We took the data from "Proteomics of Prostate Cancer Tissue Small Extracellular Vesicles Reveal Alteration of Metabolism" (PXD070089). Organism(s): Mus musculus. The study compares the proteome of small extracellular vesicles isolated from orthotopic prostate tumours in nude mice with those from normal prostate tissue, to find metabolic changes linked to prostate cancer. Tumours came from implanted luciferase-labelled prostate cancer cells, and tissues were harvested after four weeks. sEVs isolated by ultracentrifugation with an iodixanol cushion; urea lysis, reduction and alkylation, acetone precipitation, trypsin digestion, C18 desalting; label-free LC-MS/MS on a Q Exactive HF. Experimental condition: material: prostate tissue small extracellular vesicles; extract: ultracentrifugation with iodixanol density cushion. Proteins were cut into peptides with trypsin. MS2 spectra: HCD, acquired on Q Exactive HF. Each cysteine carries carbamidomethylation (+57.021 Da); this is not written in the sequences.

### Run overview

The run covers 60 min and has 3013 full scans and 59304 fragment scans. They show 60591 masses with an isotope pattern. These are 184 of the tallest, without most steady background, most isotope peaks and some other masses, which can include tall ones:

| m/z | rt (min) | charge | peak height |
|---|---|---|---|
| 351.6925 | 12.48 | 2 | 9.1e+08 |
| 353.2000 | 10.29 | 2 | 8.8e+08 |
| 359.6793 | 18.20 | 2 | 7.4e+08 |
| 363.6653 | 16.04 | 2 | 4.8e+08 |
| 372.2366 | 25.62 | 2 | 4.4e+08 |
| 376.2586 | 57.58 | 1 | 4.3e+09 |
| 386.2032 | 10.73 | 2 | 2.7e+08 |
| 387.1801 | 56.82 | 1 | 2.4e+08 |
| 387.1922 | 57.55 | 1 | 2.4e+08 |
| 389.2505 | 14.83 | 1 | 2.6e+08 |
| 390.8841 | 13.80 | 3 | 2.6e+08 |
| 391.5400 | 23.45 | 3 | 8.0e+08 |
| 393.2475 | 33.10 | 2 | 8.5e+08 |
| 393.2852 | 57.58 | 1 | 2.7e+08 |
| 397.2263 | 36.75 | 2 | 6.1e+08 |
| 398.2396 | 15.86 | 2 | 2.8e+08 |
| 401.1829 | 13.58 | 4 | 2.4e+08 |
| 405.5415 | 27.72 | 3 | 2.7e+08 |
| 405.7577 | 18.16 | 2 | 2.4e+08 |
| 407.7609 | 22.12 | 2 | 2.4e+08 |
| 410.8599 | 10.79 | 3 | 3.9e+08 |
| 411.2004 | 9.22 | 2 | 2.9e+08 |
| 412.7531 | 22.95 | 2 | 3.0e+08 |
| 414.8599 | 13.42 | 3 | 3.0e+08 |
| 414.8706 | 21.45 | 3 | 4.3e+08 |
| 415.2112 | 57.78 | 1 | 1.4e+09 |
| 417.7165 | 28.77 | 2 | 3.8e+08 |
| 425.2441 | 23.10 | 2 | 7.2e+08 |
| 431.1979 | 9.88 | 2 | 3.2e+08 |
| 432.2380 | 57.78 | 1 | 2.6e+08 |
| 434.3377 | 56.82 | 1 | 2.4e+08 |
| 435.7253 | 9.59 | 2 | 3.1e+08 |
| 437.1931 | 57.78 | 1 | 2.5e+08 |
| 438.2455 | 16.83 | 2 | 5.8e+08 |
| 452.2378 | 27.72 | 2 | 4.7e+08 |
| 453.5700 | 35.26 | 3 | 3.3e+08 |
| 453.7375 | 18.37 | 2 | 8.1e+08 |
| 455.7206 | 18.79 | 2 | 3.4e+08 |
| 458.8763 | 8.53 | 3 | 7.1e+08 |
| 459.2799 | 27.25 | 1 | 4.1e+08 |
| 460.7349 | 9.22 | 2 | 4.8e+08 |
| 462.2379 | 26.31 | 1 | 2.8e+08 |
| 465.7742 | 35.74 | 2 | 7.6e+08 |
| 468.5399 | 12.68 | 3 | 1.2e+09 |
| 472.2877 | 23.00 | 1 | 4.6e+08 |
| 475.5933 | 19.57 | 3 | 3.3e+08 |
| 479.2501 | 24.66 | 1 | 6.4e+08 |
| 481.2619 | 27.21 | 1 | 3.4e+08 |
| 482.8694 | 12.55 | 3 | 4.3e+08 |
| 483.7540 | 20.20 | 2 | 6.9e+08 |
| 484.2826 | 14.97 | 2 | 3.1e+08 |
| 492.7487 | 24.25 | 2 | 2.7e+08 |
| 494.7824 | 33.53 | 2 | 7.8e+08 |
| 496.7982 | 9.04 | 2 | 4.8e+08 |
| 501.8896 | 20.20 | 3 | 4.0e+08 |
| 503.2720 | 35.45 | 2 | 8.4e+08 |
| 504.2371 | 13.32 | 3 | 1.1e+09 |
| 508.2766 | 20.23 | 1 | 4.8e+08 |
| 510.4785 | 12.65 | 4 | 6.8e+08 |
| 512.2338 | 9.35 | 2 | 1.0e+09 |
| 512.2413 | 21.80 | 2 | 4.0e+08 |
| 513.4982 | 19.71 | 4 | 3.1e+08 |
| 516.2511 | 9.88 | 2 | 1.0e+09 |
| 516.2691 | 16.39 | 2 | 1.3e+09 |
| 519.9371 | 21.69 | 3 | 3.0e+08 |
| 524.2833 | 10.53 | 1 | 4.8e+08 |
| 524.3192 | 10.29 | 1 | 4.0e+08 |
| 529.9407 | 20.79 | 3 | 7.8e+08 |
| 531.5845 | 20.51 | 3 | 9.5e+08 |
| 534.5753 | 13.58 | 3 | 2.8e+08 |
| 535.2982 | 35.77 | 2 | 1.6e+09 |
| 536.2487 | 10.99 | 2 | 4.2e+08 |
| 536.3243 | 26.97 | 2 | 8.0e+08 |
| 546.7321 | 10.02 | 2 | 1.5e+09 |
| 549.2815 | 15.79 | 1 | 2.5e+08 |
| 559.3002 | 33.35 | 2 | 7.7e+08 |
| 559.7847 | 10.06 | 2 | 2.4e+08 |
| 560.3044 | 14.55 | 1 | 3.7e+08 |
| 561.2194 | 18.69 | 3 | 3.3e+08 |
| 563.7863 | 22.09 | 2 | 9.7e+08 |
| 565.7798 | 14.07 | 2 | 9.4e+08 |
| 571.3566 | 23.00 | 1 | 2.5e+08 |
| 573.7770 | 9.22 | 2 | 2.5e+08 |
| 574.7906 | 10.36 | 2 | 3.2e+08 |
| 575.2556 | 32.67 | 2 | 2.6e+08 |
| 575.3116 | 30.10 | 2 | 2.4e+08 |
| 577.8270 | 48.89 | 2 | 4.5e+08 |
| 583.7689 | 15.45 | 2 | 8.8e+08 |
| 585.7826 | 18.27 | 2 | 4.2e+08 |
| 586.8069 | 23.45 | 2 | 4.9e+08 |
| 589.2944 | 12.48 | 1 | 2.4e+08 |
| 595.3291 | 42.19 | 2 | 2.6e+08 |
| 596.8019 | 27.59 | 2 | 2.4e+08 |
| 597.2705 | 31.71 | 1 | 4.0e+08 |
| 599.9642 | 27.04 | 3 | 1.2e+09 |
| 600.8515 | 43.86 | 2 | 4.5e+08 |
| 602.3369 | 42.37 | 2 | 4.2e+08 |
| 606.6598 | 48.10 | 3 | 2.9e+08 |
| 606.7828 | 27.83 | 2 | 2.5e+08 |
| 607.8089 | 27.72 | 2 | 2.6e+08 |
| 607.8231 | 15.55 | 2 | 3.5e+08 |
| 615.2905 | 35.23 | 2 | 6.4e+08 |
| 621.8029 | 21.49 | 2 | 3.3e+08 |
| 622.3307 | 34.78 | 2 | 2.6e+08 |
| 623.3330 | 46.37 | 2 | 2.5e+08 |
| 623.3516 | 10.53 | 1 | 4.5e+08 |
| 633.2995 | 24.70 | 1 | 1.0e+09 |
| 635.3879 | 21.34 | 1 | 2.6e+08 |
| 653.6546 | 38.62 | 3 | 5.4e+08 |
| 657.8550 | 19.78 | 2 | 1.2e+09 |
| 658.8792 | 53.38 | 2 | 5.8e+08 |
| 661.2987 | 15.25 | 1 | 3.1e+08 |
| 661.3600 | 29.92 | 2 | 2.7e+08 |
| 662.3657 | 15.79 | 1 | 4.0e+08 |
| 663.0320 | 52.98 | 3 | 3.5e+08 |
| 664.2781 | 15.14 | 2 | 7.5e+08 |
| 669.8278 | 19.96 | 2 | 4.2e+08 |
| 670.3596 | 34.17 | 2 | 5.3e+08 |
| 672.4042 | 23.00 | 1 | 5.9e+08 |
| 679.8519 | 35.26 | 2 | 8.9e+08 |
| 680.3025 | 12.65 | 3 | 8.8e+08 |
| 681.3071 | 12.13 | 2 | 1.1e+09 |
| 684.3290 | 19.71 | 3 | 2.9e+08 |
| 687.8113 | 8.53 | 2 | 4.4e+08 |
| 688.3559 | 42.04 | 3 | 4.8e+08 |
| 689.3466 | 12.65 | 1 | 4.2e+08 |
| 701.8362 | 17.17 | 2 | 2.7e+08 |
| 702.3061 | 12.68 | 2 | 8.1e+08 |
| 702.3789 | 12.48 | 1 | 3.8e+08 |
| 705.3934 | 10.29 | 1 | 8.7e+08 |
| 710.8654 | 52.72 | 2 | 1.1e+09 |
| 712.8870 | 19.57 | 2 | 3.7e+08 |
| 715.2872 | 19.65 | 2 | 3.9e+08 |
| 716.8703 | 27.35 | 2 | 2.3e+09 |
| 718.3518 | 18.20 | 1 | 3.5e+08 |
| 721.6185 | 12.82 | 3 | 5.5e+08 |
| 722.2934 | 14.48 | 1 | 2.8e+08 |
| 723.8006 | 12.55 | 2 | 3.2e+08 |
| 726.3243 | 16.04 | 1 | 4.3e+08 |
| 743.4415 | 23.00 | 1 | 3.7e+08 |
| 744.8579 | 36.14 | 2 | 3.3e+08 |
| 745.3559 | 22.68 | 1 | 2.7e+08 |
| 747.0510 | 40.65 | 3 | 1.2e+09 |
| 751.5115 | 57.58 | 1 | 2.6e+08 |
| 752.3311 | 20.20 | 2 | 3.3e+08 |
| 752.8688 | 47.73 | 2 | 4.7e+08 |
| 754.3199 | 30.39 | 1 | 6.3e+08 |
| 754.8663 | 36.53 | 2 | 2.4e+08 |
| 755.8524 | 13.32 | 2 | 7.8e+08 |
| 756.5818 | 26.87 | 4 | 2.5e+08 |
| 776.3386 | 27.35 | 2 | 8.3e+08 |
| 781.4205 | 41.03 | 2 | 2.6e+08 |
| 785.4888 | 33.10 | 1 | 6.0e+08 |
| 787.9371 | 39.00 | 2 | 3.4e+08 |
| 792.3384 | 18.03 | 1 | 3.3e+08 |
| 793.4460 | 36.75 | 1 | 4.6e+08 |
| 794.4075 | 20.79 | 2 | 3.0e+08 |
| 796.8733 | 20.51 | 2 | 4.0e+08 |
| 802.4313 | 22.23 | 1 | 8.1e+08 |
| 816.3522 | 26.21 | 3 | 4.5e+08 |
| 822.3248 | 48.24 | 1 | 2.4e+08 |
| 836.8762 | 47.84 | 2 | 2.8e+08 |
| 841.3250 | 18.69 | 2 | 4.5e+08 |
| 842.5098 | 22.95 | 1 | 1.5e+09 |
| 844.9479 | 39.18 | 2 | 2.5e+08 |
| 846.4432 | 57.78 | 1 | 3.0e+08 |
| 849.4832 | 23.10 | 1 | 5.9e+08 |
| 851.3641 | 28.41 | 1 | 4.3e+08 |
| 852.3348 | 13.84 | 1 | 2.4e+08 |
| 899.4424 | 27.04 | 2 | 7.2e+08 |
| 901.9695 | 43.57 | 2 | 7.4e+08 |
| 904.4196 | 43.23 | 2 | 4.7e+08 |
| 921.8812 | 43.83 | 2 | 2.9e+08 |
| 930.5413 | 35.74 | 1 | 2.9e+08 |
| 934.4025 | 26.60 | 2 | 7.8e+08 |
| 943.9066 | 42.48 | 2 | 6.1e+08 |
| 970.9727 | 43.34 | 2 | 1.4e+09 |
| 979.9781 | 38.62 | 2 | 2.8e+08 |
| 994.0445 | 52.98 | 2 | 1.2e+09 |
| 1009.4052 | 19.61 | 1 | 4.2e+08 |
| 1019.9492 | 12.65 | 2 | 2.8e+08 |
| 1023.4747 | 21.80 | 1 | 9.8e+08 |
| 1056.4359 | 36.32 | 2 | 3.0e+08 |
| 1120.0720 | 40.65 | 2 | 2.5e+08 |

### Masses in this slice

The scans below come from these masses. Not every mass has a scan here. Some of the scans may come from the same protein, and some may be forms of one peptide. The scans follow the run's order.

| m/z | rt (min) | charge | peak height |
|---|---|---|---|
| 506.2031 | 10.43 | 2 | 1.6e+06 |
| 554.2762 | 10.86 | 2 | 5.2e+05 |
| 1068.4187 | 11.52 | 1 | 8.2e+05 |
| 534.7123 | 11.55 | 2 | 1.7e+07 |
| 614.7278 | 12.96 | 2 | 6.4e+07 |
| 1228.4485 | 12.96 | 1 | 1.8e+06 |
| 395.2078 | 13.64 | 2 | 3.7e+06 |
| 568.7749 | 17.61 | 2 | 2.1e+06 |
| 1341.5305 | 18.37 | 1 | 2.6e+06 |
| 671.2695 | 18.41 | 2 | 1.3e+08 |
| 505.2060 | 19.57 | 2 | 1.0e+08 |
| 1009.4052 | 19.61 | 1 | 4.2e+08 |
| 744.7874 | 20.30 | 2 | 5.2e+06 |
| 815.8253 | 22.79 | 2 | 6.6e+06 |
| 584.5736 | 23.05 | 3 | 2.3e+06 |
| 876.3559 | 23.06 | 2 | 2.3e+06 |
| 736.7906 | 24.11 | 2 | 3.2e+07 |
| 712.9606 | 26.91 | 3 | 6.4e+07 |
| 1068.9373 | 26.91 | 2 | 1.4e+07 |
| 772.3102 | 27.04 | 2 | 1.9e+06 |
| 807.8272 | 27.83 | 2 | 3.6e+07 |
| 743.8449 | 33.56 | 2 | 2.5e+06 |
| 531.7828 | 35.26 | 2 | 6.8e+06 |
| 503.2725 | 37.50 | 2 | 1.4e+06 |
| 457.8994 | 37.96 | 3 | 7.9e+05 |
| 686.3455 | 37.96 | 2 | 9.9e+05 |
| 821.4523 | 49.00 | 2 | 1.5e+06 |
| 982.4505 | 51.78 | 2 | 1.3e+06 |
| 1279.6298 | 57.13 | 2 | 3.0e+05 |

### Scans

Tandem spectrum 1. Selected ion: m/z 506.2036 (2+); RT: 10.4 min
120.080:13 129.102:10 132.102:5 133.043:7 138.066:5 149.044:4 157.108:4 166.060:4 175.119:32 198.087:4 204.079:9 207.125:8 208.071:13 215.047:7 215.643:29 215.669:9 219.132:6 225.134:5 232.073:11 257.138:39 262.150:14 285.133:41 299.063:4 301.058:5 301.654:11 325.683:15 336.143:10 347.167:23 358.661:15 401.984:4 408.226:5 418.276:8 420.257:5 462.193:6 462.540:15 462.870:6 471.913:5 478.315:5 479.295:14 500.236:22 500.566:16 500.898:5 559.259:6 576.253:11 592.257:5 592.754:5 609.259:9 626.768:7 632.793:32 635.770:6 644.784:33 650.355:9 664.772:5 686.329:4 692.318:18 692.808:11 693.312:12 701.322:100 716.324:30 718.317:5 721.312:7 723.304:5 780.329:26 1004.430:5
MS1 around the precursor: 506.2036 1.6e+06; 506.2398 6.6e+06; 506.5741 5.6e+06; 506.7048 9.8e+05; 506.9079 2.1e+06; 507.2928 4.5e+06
Suggested sequence: ACGNFDGDR (99%)
Protein: Mucin-2 (Fcgbpl1, E9PVG8)
Explained peaks:
y1 175.119
y3 347.167
y4 462.193
y5 609.259
y6 723.304
y7 780.329
b2 232.073
y1-H2O 157.108
a2 204.079
imm. F 120.080
imm. C(cam) 133.043

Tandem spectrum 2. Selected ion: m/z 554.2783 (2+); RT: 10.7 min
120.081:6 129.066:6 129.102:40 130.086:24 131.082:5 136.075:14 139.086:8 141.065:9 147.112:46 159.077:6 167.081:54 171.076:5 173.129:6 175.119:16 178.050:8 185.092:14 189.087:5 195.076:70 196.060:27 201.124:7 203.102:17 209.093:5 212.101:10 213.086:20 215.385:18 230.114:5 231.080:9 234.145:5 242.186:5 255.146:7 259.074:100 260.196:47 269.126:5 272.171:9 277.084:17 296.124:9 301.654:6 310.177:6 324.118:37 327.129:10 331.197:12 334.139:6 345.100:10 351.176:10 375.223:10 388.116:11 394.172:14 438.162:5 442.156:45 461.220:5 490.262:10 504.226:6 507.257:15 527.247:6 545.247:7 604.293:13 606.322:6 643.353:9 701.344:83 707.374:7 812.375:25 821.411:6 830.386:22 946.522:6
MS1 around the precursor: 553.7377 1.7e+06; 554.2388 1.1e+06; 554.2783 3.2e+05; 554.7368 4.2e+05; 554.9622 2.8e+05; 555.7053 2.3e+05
Suggested sequence: GTQNTVICSK (90%)
Protein: Epithelial cell adhesion molecule (Epcam, Q99JW5)
Explained peaks:
y1 147.112
y2 234.145
y3 394.172
y4 507.257
y5 606.322
y6 707.374
y7 821.411
b2 159.077
y1-H2O 129.102
y1-NH3 130.086
b2-H2O 141.065
b3-H2O 269.126
a2 131.082

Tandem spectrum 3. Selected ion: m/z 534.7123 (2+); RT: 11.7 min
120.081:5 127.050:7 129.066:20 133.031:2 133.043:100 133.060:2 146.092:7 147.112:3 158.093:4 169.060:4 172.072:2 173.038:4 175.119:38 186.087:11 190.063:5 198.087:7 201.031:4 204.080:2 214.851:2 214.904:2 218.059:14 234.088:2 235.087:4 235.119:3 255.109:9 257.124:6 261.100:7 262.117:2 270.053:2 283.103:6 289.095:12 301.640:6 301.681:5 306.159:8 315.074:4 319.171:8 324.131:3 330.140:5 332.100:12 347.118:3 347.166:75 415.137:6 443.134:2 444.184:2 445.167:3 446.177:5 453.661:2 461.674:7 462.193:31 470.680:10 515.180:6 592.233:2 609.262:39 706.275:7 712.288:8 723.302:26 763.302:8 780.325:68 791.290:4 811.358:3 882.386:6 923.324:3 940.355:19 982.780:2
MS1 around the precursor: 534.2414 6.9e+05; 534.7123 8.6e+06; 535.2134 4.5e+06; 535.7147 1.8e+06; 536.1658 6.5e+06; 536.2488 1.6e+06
Relative to scan 1, this peptide measures about 57.02 Da heavier. The peaks in common include scan 1's y1, y3, y4, y5, y6 and y7. Moved by the same mass: scan 1's b2 to 289.095 (b3 here).
Suggested sequence: GACGNFDGDR (99%)
Protein: Mucin-2 (Fcgbpl1, E9PVG8)
Explained peaks:
y1 175.119
y3 347.166
y4 462.193
y5 609.262
y6 723.302
y7 780.325
y8 940.355
y8 2+ 470.680
b2 129.066
b3 289.095
y1-NH3 158.093
y3-NH3 330.140
y4-H2O 444.184
y4-NH3 445.167
y5-NH3 592.233
y6-NH3 706.275
y7-NH3 763.302
y8-NH3 923.324
y8-H2O 2+ 461.674
b5-NH3 443.134
a3 261.100
internal-GN 172.072
internal-CG-CO 190.063
internal-CG 218.059
internal-NF 262.117
internal-CGN 332.100
imm. F 120.081
imm. C(cam) 133.043

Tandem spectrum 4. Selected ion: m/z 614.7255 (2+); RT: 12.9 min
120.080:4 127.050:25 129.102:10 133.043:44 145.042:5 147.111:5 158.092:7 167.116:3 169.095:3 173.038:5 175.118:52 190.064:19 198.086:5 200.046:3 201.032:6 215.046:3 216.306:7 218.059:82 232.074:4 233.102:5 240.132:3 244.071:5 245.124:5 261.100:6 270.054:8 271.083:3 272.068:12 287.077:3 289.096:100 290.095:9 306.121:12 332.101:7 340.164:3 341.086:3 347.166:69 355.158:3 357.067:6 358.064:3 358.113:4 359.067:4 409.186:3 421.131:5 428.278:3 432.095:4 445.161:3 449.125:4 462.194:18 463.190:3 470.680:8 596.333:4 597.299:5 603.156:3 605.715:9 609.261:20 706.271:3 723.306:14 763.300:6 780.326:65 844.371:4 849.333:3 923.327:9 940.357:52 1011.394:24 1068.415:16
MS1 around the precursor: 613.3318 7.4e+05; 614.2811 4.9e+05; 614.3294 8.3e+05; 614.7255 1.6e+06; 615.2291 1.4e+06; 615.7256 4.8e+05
Against scan 3, the neutral mass is about 160.03 Da heavier. Shared peaks include that scan's y1, y3, y4, y5, y6, y7, y8 and y8 2+. Moved by the same mass: that scan's b2 to 289.096 (b3 here), b3 to 449.125 (b4 here).
Suggested sequence: CGACGNFDGDR (99%)
Protein: Mucin-2 (Fcgbpl1, E9PVG8)
Explained peaks:
y1 175.118
y3 347.166
y4 462.194
y5 609.261
y6 723.306
y7 780.326
y8 940.357
y8 2+ 470.680
y9 1011.394
y10 1068.415
b2 218.059
b3 289.096
b4 449.125
y1-NH3 158.092
y6-NH3 706.271
y7-NH3 763.300
y8-NH3 923.327
b2-H2O 200.046
b3-H2O 271.083
a1 133.043
a2 190.064
a3 261.100
a4 421.131
parent-H2O 2+ 605.715
internal-AC 232.074
internal-CGN 332.101
imm. F 120.080

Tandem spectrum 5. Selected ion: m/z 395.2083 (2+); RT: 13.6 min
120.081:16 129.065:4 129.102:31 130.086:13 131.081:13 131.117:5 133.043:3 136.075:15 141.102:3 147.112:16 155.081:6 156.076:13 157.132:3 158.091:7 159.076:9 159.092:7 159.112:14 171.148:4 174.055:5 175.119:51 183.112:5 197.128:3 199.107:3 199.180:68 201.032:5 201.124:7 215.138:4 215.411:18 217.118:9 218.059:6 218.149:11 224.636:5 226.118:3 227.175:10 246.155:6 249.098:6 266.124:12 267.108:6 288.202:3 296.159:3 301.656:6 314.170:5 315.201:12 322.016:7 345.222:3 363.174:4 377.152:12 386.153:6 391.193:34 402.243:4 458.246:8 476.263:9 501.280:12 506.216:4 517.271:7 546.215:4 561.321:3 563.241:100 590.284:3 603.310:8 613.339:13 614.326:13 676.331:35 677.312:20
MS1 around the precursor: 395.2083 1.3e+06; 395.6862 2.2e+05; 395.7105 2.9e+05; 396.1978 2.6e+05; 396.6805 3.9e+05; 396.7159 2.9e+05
Suggested sequence: LLGDTDR (98%)
Protein: Protein LEG1 homolog (Leg1, Q8C6C9)
Explained peaks:
y1 175.119
y3 391.193
y4 506.216
y5 563.241
y6 676.331
b2 227.175
y1-NH3 158.091
y5-NH3 546.215
a2 199.180

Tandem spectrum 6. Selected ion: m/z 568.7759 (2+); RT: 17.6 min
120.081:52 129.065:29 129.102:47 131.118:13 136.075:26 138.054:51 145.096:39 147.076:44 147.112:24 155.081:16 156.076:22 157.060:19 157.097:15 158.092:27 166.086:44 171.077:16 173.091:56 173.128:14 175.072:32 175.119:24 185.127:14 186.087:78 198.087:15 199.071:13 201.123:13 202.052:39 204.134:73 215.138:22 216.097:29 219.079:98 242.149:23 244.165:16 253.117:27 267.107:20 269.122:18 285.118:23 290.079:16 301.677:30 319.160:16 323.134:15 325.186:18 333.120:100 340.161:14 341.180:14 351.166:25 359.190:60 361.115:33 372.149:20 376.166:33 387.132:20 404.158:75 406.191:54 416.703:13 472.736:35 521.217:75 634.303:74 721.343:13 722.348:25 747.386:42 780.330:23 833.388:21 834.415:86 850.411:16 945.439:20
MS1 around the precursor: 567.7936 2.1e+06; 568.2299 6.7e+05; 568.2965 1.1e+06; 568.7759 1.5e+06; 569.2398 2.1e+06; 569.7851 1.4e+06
Suggested sequence: SSQSLLDSDGK (99%)
Protein: Ig-like domain-containing protein (I6L998)
Explained peaks:
y1 147.112
y2 204.134
y3 319.160
y4 406.191
y5 521.217
y6 634.303
y7 747.386
y8 834.415
b2 175.072
y1-H2O 129.102
y9-NH3 945.439
y9-H2O 2+ 472.736
b2-H2O 157.060
b3-H2O 285.118
b4-H2O 372.149
a2 147.076

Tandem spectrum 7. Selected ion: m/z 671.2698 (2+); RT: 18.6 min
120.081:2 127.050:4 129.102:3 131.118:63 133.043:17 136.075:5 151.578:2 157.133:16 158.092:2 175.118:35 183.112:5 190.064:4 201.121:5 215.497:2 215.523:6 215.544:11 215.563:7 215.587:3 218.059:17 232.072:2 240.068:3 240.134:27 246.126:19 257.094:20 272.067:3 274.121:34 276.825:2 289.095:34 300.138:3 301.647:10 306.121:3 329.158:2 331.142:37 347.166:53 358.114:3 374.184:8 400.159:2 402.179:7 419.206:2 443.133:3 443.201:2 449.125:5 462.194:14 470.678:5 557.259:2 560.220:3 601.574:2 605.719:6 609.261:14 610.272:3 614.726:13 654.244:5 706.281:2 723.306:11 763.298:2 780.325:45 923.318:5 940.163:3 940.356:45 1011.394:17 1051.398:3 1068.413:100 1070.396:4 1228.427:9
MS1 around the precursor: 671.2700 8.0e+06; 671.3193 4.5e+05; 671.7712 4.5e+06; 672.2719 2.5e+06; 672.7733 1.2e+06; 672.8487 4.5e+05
Against scan 4, the neutral mass is about 113.09 Da heavier. Recurring here: that scan's y4, y5, y6, y7, y8, y8 2+, y9 and y10. Shifted by that mass: scan 4's b2 to 331.142 (b3 here), b3 to 402.179 (b4 here).
Suggested sequence: LCGACGNFDGDR (99%)
Protein: Mucin-2 (Fcgbpl1, E9PVG8)
Explained peaks:
y1 175.118
y3 347.166
y4 462.194
y5 609.261
y6 723.306
y7 780.325
y8 940.356
y8 2+ 470.678
y9 1011.394
y10 1068.413
y11 2+ 614.726
b2 274.121
b3 331.142
b4 402.179
y1-NH3 158.092
y3-H2O 329.158
y6-NH3 706.281
y7-NH3 763.298
y11-H2O 2+ 605.719
a2 246.126
a4 374.184
internal-CG-CO 190.064
internal-CG 218.059
internal-CGA 289.095
internal-CGAC 449.125
imm. F 120.081
imm. C(cam) 133.043

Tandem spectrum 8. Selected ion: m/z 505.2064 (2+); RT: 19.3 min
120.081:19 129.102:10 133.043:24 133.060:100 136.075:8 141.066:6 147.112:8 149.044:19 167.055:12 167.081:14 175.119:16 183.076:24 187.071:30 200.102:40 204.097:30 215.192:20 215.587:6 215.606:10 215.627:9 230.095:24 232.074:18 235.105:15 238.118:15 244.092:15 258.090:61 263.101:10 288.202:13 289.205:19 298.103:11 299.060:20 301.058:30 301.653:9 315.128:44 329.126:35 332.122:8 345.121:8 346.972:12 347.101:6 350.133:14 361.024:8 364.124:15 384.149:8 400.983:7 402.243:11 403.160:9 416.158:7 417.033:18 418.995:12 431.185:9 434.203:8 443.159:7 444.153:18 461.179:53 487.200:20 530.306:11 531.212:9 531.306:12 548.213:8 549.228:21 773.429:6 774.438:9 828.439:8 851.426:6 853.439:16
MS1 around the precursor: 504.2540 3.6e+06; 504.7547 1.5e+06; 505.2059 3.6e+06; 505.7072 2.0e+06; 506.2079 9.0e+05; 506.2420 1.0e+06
Suggested sequence: AQDFSPCAN (99%)
Protein: Mucin-2 (Fcgbpl1, E9PVG8)
Explained peaks:
y1 133.060
y2 204.097
y3 364.124
y4 461.179
y5 548.213
b2 200.102
b3 315.128
b5 549.228
y2-NH3 187.071
y3-NH3 347.101
y4-NH3 444.153
b2-NH3 183.076
b3-NH3 298.103
b5-H2O 531.212
internal-PCA 329.126
internal-DFS-H2O 332.122
internal-SPC 345.121
internal-DFS 350.133
internal-SPCA 416.158
imm. F 120.081
imm. C(cam) 133.043

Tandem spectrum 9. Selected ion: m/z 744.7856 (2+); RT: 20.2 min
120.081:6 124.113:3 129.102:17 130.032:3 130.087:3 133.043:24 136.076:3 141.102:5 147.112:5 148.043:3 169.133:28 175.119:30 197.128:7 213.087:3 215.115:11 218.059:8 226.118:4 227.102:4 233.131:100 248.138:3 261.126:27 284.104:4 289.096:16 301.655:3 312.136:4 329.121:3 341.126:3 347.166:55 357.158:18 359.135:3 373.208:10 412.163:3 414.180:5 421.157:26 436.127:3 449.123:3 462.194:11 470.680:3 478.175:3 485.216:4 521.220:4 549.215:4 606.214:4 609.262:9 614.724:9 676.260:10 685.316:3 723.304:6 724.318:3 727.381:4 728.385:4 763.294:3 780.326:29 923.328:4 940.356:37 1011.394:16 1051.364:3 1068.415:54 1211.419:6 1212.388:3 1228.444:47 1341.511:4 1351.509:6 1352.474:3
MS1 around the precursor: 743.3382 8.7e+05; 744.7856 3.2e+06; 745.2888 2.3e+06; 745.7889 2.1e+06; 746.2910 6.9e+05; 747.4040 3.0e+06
Against scan 7, the neutral mass is about 147.03 Da heavier. Shared peaks include that scan's y5, y6, y7, y8, y8 2+, y9, y10 and y11 2+. Shifted by that mass: scan 7's b2 to 421.157 (b3 here), b3 to 478.175 (b4 here), b4 to 549.215 (b5 here).
Suggested sequence: M[+15.9949]LCGACGNFDGDR (99%)
Protein: Mucin-2 (Fcgbpl1, E9PVG8)
Explained peaks:
y1 175.119
y3 347.166
y4 462.194
y5 609.262
y6 723.304
y7 780.326
y8 940.356
y8 2+ 470.680
y9 1011.394
y10 1068.415
y11 1228.444
y11 2+ 614.724
b2 261.126
b3 421.157
b4 478.175
b5 549.215
y7-NH3 763.294
y8-NH3 923.328
y11-NH3 1211.419
y11-NH3 2+ 606.214
b2-CH4SO 197.128
b3-CH4SO 357.158
b4-CH4SO 414.180
b5-CH4SO 485.216
a2 233.131
a5 521.220
internal-CG 218.059
internal-CGA 289.096
internal-CGAC 449.123
imm. F 120.081
imm. C(cam) 133.043

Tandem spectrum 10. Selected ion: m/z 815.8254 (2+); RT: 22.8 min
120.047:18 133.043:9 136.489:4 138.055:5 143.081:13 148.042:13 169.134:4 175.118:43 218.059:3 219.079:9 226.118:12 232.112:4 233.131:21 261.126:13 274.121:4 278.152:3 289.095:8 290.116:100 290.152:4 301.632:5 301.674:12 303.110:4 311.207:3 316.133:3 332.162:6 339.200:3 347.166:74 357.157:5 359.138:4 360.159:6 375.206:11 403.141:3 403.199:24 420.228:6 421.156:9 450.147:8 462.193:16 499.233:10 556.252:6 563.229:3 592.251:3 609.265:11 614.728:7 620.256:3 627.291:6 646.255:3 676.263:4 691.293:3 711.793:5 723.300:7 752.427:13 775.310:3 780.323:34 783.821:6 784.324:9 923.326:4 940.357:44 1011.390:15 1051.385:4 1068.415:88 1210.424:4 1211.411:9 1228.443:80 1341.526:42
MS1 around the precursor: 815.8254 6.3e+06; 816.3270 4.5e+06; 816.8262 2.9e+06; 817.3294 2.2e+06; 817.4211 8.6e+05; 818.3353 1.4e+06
Against scan 9, this peptide measures about 142.08 Da heavier. Shared peaks include that scan's y5, y6, y7, y8, y9, y10, y11 and y11 2+. Shifted by that mass: scan 9's b2 to 403.199 (b4 here), b3 to 563.229 (b5 here), b4 to 620.256 (b6 here), b5 to 691.293 (b7 here).
Suggested sequence: AAM[+15.9949]LCGACGNFDGDR (99%)
Protein: Mucin-2 (Fcgbpl1, E9PVG8)
Explained peaks:
y1 175.118
y3 347.166
y4 462.193
y5 609.265
y6 723.300
y7 780.323
y8 940.357
y9 1011.390
y10 1068.415
y11 1228.443
y11 2+ 614.728
b2 143.081
b3 290.116
b4 403.199
b5 563.229
b6 620.256
b7 691.293
y8-NH3 923.326
y10-NH3 1051.385
y11-H2O 1210.424
y11-NH3 1211.411
b3-CH4SO 226.118
b4-CH4SO 339.200
b5-CH4SO 499.233
b6-CH4SO 556.252
b7-CH4SO 627.291
a4 375.206
parent-CH4SO 2+ 783.821
internal-CG 218.059
internal-AM[+15.9949] 219.079
internal-M[+15.9949]L-CO 233.131
internal-M[+15.9949]L 261.126
internal-LC 274.121
internal-CGA 289.095
internal-AM[+15.9949]L 332.162
internal-ACGN 403.141
internal-M[+15.9949]LC 421.156
imm. C(cam) 133.043
parent-CH4SO 2+ isotope 784.324

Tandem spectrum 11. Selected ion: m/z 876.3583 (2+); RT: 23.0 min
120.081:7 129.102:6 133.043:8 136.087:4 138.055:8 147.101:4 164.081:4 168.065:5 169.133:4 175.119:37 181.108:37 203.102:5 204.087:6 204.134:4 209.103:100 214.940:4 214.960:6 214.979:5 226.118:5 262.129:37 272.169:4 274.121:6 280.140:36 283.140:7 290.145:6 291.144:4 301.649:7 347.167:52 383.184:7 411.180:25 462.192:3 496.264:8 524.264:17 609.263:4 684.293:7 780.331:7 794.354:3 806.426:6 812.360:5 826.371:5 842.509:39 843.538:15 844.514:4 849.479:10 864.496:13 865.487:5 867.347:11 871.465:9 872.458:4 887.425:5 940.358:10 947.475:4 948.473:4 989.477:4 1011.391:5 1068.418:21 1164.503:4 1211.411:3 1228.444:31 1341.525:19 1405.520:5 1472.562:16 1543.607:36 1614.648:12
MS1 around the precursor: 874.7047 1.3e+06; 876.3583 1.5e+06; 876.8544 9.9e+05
Against scan 7, this peptide measures about 410.18 Da heavier. Shared peaks include that scan's y1, y3, y4, y5, y7, y8, y9 and y10. Moved by the same mass: scan 7's b2 to 684.293 (b6 here), b4 to 812.360 (b8 here).
Suggested sequence: HAAMLCGACGNFDGDR (99%)
Protein: Mucin-2 (Fcgbpl1, E9PVG8)
Explained peaks:
y1 175.119
y2 290.145
y3 347.167
y4 462.192
y5 609.263
y7 780.331
y8 940.358
y9 1011.391
y10 1068.418
y11 1228.444
y12 1341.525
y13 1472.562
y14 1543.607
y15 1614.648
b2 209.103
b3 280.140
b4 411.180
b5 524.264
b6 684.293
b8 812.360
y11-NH3 1211.411
b3-H2O 262.129
a2 181.108
a4 383.184
parent-H2O 2+ 867.347
internal-LC 274.121
imm. F 120.081
imm. C(cam) 133.043

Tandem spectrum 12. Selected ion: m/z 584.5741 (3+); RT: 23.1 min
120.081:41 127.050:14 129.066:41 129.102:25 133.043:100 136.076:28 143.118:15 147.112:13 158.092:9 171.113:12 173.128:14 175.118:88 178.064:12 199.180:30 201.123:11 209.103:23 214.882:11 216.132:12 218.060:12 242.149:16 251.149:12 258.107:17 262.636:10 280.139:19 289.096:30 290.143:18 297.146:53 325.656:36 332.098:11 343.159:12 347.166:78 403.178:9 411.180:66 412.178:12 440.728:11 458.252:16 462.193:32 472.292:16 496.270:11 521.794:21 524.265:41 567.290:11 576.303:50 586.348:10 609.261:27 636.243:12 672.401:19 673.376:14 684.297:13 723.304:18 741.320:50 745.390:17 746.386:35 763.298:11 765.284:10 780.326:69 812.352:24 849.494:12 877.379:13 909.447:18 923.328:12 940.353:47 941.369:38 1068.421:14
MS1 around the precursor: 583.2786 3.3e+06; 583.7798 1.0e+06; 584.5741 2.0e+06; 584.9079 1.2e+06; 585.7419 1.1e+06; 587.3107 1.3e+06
The same neutral mass as scan 11, in a different charge state and at about the same time. Recurring here: that scan's y1, y2, y3, y4, y5, y7, y8 and y10.
Suggested sequence: HAAMLCGACGNFDGDR (99%)
Protein: Mucin-2 (Fcgbpl1, E9PVG8)
Explained peaks:
y1 175.118
y2 290.143
y3 347.166
y4 462.193
y5 609.261
y6 723.304
y7 780.326
y8 940.353
y10 1068.421
b2 209.103
b3 280.139
b4 411.180
b5 524.265
b5 2+ 262.636
b6 684.297
b7 741.320
b8 812.352
y1-NH3 158.092
y7-NH3 763.298
y8-NH3 923.328
a5 496.270
internal-GA 129.066
internal-CG 218.060
internal-CGA 289.096
imm. F 120.081
imm. C(cam) 133.043

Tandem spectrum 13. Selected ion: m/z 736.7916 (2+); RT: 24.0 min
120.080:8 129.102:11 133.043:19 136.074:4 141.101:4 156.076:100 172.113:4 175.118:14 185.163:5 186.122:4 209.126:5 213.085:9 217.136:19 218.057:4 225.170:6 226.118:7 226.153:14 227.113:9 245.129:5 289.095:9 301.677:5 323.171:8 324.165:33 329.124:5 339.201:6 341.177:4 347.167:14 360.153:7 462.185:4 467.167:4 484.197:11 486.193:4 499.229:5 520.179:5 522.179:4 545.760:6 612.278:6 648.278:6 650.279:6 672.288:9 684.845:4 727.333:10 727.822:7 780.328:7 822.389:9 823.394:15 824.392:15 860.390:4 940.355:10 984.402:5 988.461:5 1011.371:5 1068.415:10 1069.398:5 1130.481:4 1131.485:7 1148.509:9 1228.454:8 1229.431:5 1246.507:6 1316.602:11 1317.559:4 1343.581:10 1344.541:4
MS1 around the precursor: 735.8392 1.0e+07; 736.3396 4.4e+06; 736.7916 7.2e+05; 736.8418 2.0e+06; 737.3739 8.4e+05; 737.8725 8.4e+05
Against scan 9, this peptide measures about 15.99 Da lighter. The peaks in common include scan 9's y1, y3, y7, y8, y10 and y11. Shifted by that mass: that scan's b4 to 462.185.
Suggested sequence: MLCGACGNFDGDR (99%)
Protein: Mucin-2 (Fcgbpl1, E9PVG8)
Explained peaks:
y1 175.118
y3 347.167
y7 780.328
y8 940.355
y10 1068.415
y11 1228.454
b2 245.129
b4 462.185
b9 1011.371
a2 217.136
imm. F 120.080
imm. C(cam) 133.043

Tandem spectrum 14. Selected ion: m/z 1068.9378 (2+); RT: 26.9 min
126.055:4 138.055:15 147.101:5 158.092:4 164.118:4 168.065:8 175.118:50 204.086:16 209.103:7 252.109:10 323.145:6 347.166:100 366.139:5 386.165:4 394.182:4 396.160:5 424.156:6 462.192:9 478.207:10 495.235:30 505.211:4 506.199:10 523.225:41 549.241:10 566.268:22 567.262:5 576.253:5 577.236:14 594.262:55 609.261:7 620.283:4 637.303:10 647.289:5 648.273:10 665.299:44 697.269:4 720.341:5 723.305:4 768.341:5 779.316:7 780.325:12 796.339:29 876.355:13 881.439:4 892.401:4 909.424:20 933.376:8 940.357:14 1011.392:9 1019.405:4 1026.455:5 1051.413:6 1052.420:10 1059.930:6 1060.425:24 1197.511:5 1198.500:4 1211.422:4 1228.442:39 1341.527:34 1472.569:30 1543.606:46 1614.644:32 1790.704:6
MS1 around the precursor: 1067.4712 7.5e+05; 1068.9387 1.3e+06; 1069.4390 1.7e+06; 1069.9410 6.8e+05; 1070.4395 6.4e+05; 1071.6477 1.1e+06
Compared with scan 11, this peptide measures about 385.16 Da heavier. The peaks in common include that scan's y7, y8, y9, y11, y12, y13, y14 and y15. Shifted by that mass: that scan's b2 to 594.262 (b6 here), b3 to 665.299 (b7 here), b4 to 796.339 (b8 here), b5 to 909.424 (b9 here), b8 to 1197.511 (b12 here).
Suggested sequence: VGDNHAAMLCGACGNFDGDR (99%)
Protein: Mucin-2 (Fcgbpl1, E9PVG8)
Explained peaks:
y1 175.118
y3 347.166
y4 462.192
y5 609.261
y6 723.305
y7 780.325
y8 940.357
y9 1011.392
y11 1228.442
y12 1341.527
y13 1472.569
y14 1543.606
y15 1614.644
y16 2+ 876.355
y17 2+ 933.376
y19 2+ 1019.405
b4 386.165
b5 523.225
b6 594.262
b7 665.299
b8 796.339
b9 909.424
b12 1197.511
b17 1790.704
y1-NH3 158.092
y11-NH3 1211.422
b5-H2O 505.211
b5-NH3 506.199
b6-H2O 576.253
b6-NH3 577.236
b7-H2O 647.289
b7-NH3 648.273
b8-NH3 779.316
b9-NH3 892.401
b10-NH3 1052.420
a6 566.268
a7 637.303
a8 768.341
parent-H2O 2+ 1059.930
parent-NH3 2+ 1060.425
internal-HA 209.103
internal-NH 252.109
internal-NHA 323.145
internal-NHAA 394.182
internal-GDNH 424.156

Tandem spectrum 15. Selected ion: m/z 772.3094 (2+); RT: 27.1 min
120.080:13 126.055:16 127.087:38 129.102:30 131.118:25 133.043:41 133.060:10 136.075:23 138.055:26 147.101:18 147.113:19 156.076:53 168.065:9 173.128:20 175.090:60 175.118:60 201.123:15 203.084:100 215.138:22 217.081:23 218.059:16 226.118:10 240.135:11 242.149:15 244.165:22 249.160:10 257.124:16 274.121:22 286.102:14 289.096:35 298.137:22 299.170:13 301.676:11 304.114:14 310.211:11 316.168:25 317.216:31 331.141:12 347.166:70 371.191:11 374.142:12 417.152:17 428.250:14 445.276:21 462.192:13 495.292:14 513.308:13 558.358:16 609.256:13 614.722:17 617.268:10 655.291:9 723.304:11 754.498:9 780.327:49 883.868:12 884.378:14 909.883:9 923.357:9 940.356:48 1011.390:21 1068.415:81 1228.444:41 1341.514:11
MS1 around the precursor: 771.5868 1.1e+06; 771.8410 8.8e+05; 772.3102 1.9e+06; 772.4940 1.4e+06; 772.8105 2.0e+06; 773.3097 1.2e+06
Relative to scan 13, the neutral mass is about 71.04 Da heavier. The peaks in common include scan 13's y1, y3, y7, y8, y10 and y11. Shifted by that mass: that scan's b2 to 316.168 (b3 here).
Suggested sequence: AMLCGACGNFDGDR (99%)
Protein: Mucin-2 (Fcgbpl1, E9PVG8)
Explained peaks:
y1 175.118
y3 347.166
y4 462.192
y5 609.256
y6 723.304
y7 780.327
y8 940.356
y9 1011.390
y10 1068.415
y11 1228.444
y11 2+ 614.722
y12 1341.514
b2 203.084
b3 316.168
a2 175.090
internal-CG 218.059
internal-LC 274.121
internal-CGA 289.096
internal-LCG 331.141
imm. F 120.080
imm. C(cam) 133.043

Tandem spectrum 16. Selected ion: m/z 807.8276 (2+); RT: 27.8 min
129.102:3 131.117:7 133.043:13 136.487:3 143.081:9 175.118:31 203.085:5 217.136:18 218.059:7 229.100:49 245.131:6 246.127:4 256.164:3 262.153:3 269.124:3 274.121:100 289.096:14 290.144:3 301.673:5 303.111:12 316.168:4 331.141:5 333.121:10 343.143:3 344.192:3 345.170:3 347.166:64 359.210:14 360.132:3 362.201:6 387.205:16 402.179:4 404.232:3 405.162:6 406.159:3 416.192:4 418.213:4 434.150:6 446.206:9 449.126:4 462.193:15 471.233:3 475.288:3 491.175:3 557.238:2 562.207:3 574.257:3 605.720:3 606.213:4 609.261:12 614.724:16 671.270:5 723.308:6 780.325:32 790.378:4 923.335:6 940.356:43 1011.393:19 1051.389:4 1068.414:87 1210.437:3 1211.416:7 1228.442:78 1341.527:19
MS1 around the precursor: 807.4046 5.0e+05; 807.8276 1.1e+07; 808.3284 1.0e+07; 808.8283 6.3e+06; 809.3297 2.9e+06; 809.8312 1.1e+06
Compared with scan 10, this peptide measures about 16.00 Da lighter. Shared peaks include that scan's y5, y6, y7, y8, y9, y10, y11 and y11 2+. Shifted by that mass: that scan's b3 to 274.121, b4 to 387.205.
Suggested sequence: AAMLCGACGNFDGDR (99%)
Protein: Mucin-2 (Fcgbpl1, E9PVG8)
Explained peaks:
y1 175.118
y2 290.144
y3 347.166
y4 462.193
y5 609.261
y6 723.308
y7 780.325
y8 940.356
y9 1011.393
y10 1068.414
y11 1228.442
y11 2+ 614.724
y12 1341.527
y12 2+ 671.270
b2 143.081
b3 274.121
b4 387.205
y8-NH3 923.335
y10-NH3 1051.389
y11-H2O 1210.437
y11-NH3 1211.416
y11-H2O 2+ 605.720
y11-NH3 2+ 606.213
a3 246.127
a4 359.210
internal-AM 203.085
internal-ML-CO 217.136
internal-CG 218.059
internal-ML 245.131
internal-CGA 289.096
internal-AML 316.168
internal-LCG 331.141
internal-LCGA 402.179
internal-MLC 405.162
internal-CGAC 449.126
imm. C(cam) 133.043

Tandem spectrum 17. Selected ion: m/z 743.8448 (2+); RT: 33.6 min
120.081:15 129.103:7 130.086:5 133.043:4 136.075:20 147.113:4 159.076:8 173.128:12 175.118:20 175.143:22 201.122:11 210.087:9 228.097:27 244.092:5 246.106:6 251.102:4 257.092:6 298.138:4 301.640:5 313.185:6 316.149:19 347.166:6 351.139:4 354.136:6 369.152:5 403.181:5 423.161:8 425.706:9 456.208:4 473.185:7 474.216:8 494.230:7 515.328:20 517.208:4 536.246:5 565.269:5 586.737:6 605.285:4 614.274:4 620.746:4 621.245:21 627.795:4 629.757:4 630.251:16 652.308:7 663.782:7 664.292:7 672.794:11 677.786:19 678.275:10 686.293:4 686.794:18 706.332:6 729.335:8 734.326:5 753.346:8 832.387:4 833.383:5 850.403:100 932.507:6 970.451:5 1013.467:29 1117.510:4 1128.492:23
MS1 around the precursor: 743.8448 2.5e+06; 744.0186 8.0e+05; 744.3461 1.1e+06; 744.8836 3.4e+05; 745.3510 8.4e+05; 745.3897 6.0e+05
Suggested sequence: ASSLDYPTSAFGDR (99%)
Protein: Protein LEG1 homolog (Leg1, Q8C6C9)
Explained peaks:
y1 175.118
y3 347.166
y4 494.230
y5 565.269
y6 652.308
y7 753.346
y8 850.403
y8 2+ 425.706
y9 1013.467
y10 1128.492
b2 159.076
b3 246.106
b5 474.216
b7 734.326
y8-H2O 832.387
y8-NH3 833.383
b3-H2O 228.097
b5-H2O 456.208
internal-SL-CO 173.128
internal-SL 201.122
internal-SLD-H2O 298.138
internal-SLD 316.149
internal-SSLD 403.181
imm. F 120.081
imm. Y 136.075

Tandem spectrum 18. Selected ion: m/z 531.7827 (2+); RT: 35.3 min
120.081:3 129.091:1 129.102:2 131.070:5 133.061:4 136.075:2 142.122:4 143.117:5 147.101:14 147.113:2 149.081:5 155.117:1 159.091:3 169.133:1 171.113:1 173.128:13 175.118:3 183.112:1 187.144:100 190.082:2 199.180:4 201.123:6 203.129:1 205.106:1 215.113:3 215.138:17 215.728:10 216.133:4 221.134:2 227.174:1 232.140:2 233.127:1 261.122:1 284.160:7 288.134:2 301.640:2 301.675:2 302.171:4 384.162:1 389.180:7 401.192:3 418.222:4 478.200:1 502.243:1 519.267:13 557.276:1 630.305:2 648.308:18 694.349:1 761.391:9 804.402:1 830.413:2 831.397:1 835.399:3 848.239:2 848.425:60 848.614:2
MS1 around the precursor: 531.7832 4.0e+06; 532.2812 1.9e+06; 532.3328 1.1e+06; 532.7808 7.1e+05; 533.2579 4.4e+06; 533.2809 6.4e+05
Suggested sequence: no reliable match

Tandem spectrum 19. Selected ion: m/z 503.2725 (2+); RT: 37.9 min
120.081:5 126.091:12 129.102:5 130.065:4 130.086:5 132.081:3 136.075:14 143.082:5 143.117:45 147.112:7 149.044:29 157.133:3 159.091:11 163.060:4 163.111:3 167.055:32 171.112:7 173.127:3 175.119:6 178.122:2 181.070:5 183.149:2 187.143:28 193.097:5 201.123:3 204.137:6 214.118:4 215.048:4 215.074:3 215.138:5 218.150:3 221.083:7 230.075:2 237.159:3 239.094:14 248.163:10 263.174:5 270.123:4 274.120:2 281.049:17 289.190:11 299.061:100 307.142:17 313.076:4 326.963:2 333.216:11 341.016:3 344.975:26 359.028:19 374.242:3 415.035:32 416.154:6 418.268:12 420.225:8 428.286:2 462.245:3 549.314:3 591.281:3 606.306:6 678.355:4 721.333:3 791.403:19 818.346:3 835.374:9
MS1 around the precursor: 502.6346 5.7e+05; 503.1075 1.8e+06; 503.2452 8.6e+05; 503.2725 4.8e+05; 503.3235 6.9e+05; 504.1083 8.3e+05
Suggested sequence: TISIETWR (90%)
Protein: Mucin-2 (Fcgbpl1, E9PVG8)
Explained peaks:
y1 175.119
y3 462.245
y4 591.281
y6 791.403
b2 215.138
a2 187.143
imm. W 159.091

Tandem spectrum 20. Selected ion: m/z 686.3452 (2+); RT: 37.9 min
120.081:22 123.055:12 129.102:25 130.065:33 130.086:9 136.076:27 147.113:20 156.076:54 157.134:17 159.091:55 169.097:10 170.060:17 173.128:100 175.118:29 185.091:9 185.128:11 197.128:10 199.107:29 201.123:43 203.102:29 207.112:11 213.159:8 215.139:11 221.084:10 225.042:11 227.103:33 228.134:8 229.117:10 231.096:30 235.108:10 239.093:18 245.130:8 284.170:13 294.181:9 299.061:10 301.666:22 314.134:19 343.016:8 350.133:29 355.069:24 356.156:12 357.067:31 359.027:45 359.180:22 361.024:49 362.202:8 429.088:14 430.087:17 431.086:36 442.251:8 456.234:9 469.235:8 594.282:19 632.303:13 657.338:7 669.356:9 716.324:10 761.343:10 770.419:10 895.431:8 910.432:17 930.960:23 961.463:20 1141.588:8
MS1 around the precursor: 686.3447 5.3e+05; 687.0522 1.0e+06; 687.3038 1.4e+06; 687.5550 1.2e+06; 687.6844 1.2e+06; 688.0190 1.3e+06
Suggested sequence: TEEELLEIMHK (90%)
Protein: Carboxylesterase 1F (Ces1f, Q91WU0)
Explained peaks:
y1 147.113
y2 284.170
y5 657.338
y6 770.419
y7 2+ 442.251
y9 1141.588
b2 231.096
y1-H2O 129.102
y1-NH3 130.086
a2 203.102

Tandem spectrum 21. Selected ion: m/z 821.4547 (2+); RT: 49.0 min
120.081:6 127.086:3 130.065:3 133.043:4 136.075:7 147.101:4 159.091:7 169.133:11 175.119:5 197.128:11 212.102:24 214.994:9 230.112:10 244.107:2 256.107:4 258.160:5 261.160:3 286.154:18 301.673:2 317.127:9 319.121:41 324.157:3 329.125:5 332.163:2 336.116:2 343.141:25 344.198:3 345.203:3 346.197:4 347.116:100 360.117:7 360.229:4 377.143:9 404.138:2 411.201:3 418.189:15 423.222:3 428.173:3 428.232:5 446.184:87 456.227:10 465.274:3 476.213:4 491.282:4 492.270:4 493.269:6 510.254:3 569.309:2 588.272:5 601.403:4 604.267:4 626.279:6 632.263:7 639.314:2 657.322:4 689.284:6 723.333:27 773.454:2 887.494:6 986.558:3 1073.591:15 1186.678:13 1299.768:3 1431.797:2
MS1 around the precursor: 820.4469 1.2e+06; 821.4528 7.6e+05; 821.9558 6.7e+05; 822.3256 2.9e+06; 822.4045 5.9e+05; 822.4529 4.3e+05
Suggested sequence: PNMIISVNGDLVTIR (99%)
Protein: Fatty acid-binding protein, adipocyte (Fabp4, P04117)
Explained peaks:
y1 175.119
y5 601.403
y7 773.454
y8 887.494
y9 986.558
y10 1073.591
y11 1186.678
y12 1299.768
b2 212.102
b3 343.141
b4 456.227
b5 569.309
b6-NH3 639.314
a4 428.232

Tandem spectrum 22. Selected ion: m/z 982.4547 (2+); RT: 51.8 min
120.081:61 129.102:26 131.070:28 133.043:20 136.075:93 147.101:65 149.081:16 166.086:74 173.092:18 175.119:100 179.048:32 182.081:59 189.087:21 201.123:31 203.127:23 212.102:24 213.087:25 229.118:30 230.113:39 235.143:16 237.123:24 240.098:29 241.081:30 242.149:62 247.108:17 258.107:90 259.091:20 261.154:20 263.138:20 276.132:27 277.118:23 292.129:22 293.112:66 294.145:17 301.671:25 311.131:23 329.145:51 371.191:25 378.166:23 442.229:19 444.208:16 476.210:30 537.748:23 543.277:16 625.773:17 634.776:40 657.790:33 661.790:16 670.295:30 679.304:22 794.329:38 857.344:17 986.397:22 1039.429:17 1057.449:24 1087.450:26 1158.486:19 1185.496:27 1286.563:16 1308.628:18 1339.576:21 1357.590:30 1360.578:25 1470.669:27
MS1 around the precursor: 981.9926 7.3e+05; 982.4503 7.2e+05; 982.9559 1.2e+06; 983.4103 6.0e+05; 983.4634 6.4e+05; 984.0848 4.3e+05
Suggested sequence: ESPYDHQSLQTALQEAF (99%)
Protein: Epithelial cell adhesion molecule (Epcam, Q99JW5)
Explained peaks:
y1 166.086
y2 237.123
b7 857.344
b9 1057.449
b10 1185.496
b11 1286.563
b12 1357.590
b12 2+ 679.304
b13 1470.669
y4-H2O 476.210
b9-H2O 1039.429
b11-H2O 2+ 634.776
b12-H2O 1339.576
b12-H2O 2+ 670.295
a2 189.087
internal-QEA 329.145
internal-LQE 371.191
internal-ALQE 442.229
imm. F 120.081
imm. Y 136.075

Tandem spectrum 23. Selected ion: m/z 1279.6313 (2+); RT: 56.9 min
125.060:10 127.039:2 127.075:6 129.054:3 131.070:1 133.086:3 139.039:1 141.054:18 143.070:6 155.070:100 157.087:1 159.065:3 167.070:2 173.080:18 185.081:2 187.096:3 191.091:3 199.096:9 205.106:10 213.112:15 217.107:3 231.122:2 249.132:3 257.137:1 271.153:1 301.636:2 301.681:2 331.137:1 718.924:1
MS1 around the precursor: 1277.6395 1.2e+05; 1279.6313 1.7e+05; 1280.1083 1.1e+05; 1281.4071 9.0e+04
Suggested sequence: no confident match

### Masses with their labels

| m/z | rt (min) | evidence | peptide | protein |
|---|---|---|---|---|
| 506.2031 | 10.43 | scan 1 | ACGNFDGDR | Fcgbpl1 |
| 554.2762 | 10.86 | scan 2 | GTQNTVICSK | Epcam |
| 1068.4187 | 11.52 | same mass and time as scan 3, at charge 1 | GACGNFDGDR | Fcgbpl1 |
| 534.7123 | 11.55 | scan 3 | GACGNFDGDR | Fcgbpl1 |
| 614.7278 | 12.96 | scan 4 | CGACGNFDGDR | Fcgbpl1 |
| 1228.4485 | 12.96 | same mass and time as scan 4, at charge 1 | CGACGNFDGDR | Fcgbpl1 |
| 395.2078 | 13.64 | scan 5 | LLGDTDR | Leg1 |
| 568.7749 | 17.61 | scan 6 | SSQSLLDSDGK | Ig-like domain-containing protein (I6L998) |
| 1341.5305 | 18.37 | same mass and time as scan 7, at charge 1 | LCGACGNFDGDR | Fcgbpl1 |
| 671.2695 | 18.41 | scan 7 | LCGACGNFDGDR | Fcgbpl1 |
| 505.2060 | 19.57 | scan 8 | AQDFSPCAN | Fcgbpl1 |
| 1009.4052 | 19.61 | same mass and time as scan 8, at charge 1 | AQDFSPCAN | Fcgbpl1 |
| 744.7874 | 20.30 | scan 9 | M[+15.9949]LCGACGNFDGDR | Fcgbpl1 |
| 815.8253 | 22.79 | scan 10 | AAM[+15.9949]LCGACGNFDGDR | Fcgbpl1 |
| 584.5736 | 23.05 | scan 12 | HAAMLCGACGNFDGDR | Fcgbpl1 |
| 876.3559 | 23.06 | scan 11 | HAAMLCGACGNFDGDR | Fcgbpl1 |
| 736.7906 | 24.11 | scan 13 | MLCGACGNFDGDR | Fcgbpl1 |
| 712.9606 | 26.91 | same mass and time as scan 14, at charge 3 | VGDNHAAMLCGACGNFDGDR | Fcgbpl1 |
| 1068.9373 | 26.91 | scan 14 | VGDNHAAMLCGACGNFDGDR | Fcgbpl1 |
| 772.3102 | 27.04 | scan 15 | AMLCGACGNFDGDR | Fcgbpl1 |
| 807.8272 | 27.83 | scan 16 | AAMLCGACGNFDGDR | Fcgbpl1 |
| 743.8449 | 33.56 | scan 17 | ASSLDYPTSAFGDR | Leg1 |
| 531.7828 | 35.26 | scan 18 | unlabelled | - |
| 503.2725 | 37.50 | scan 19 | TISIETWR | Fcgbpl1 |
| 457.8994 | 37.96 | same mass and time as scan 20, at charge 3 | TEEELLEIMHK | Ces1f |
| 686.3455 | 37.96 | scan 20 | TEEELLEIMHK | Ces1f |
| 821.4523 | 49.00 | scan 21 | PNMIISVNGDLVTIR | Fabp4 |
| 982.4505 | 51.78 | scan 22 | ESPYDHQSLQTALQEAF | Epcam |
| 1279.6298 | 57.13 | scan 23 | unlabelled | - |

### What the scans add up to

- Scans 1, 3, 4, 7, 8, 9, 10, 11, 12, 13, 14, 15, 16 and 19: 11 peptides of Mucin-2 (Fcgbpl1, E9PVG8). These scans cover residues 2536-2555 and 2565-2581 of its 2581 residues.
- Scans 2 and 22: 2 peptides of Epithelial cell adhesion molecule (Epcam, Q99JW5). These scans cover residues 52-61 and 154-170 of its 315 residues.
- Scans 5 and 17: 2 peptides of Protein LEG1 homolog (Leg1, Q8C6C9). These scans cover residues 212-225 and 296-302 of its 337 residues.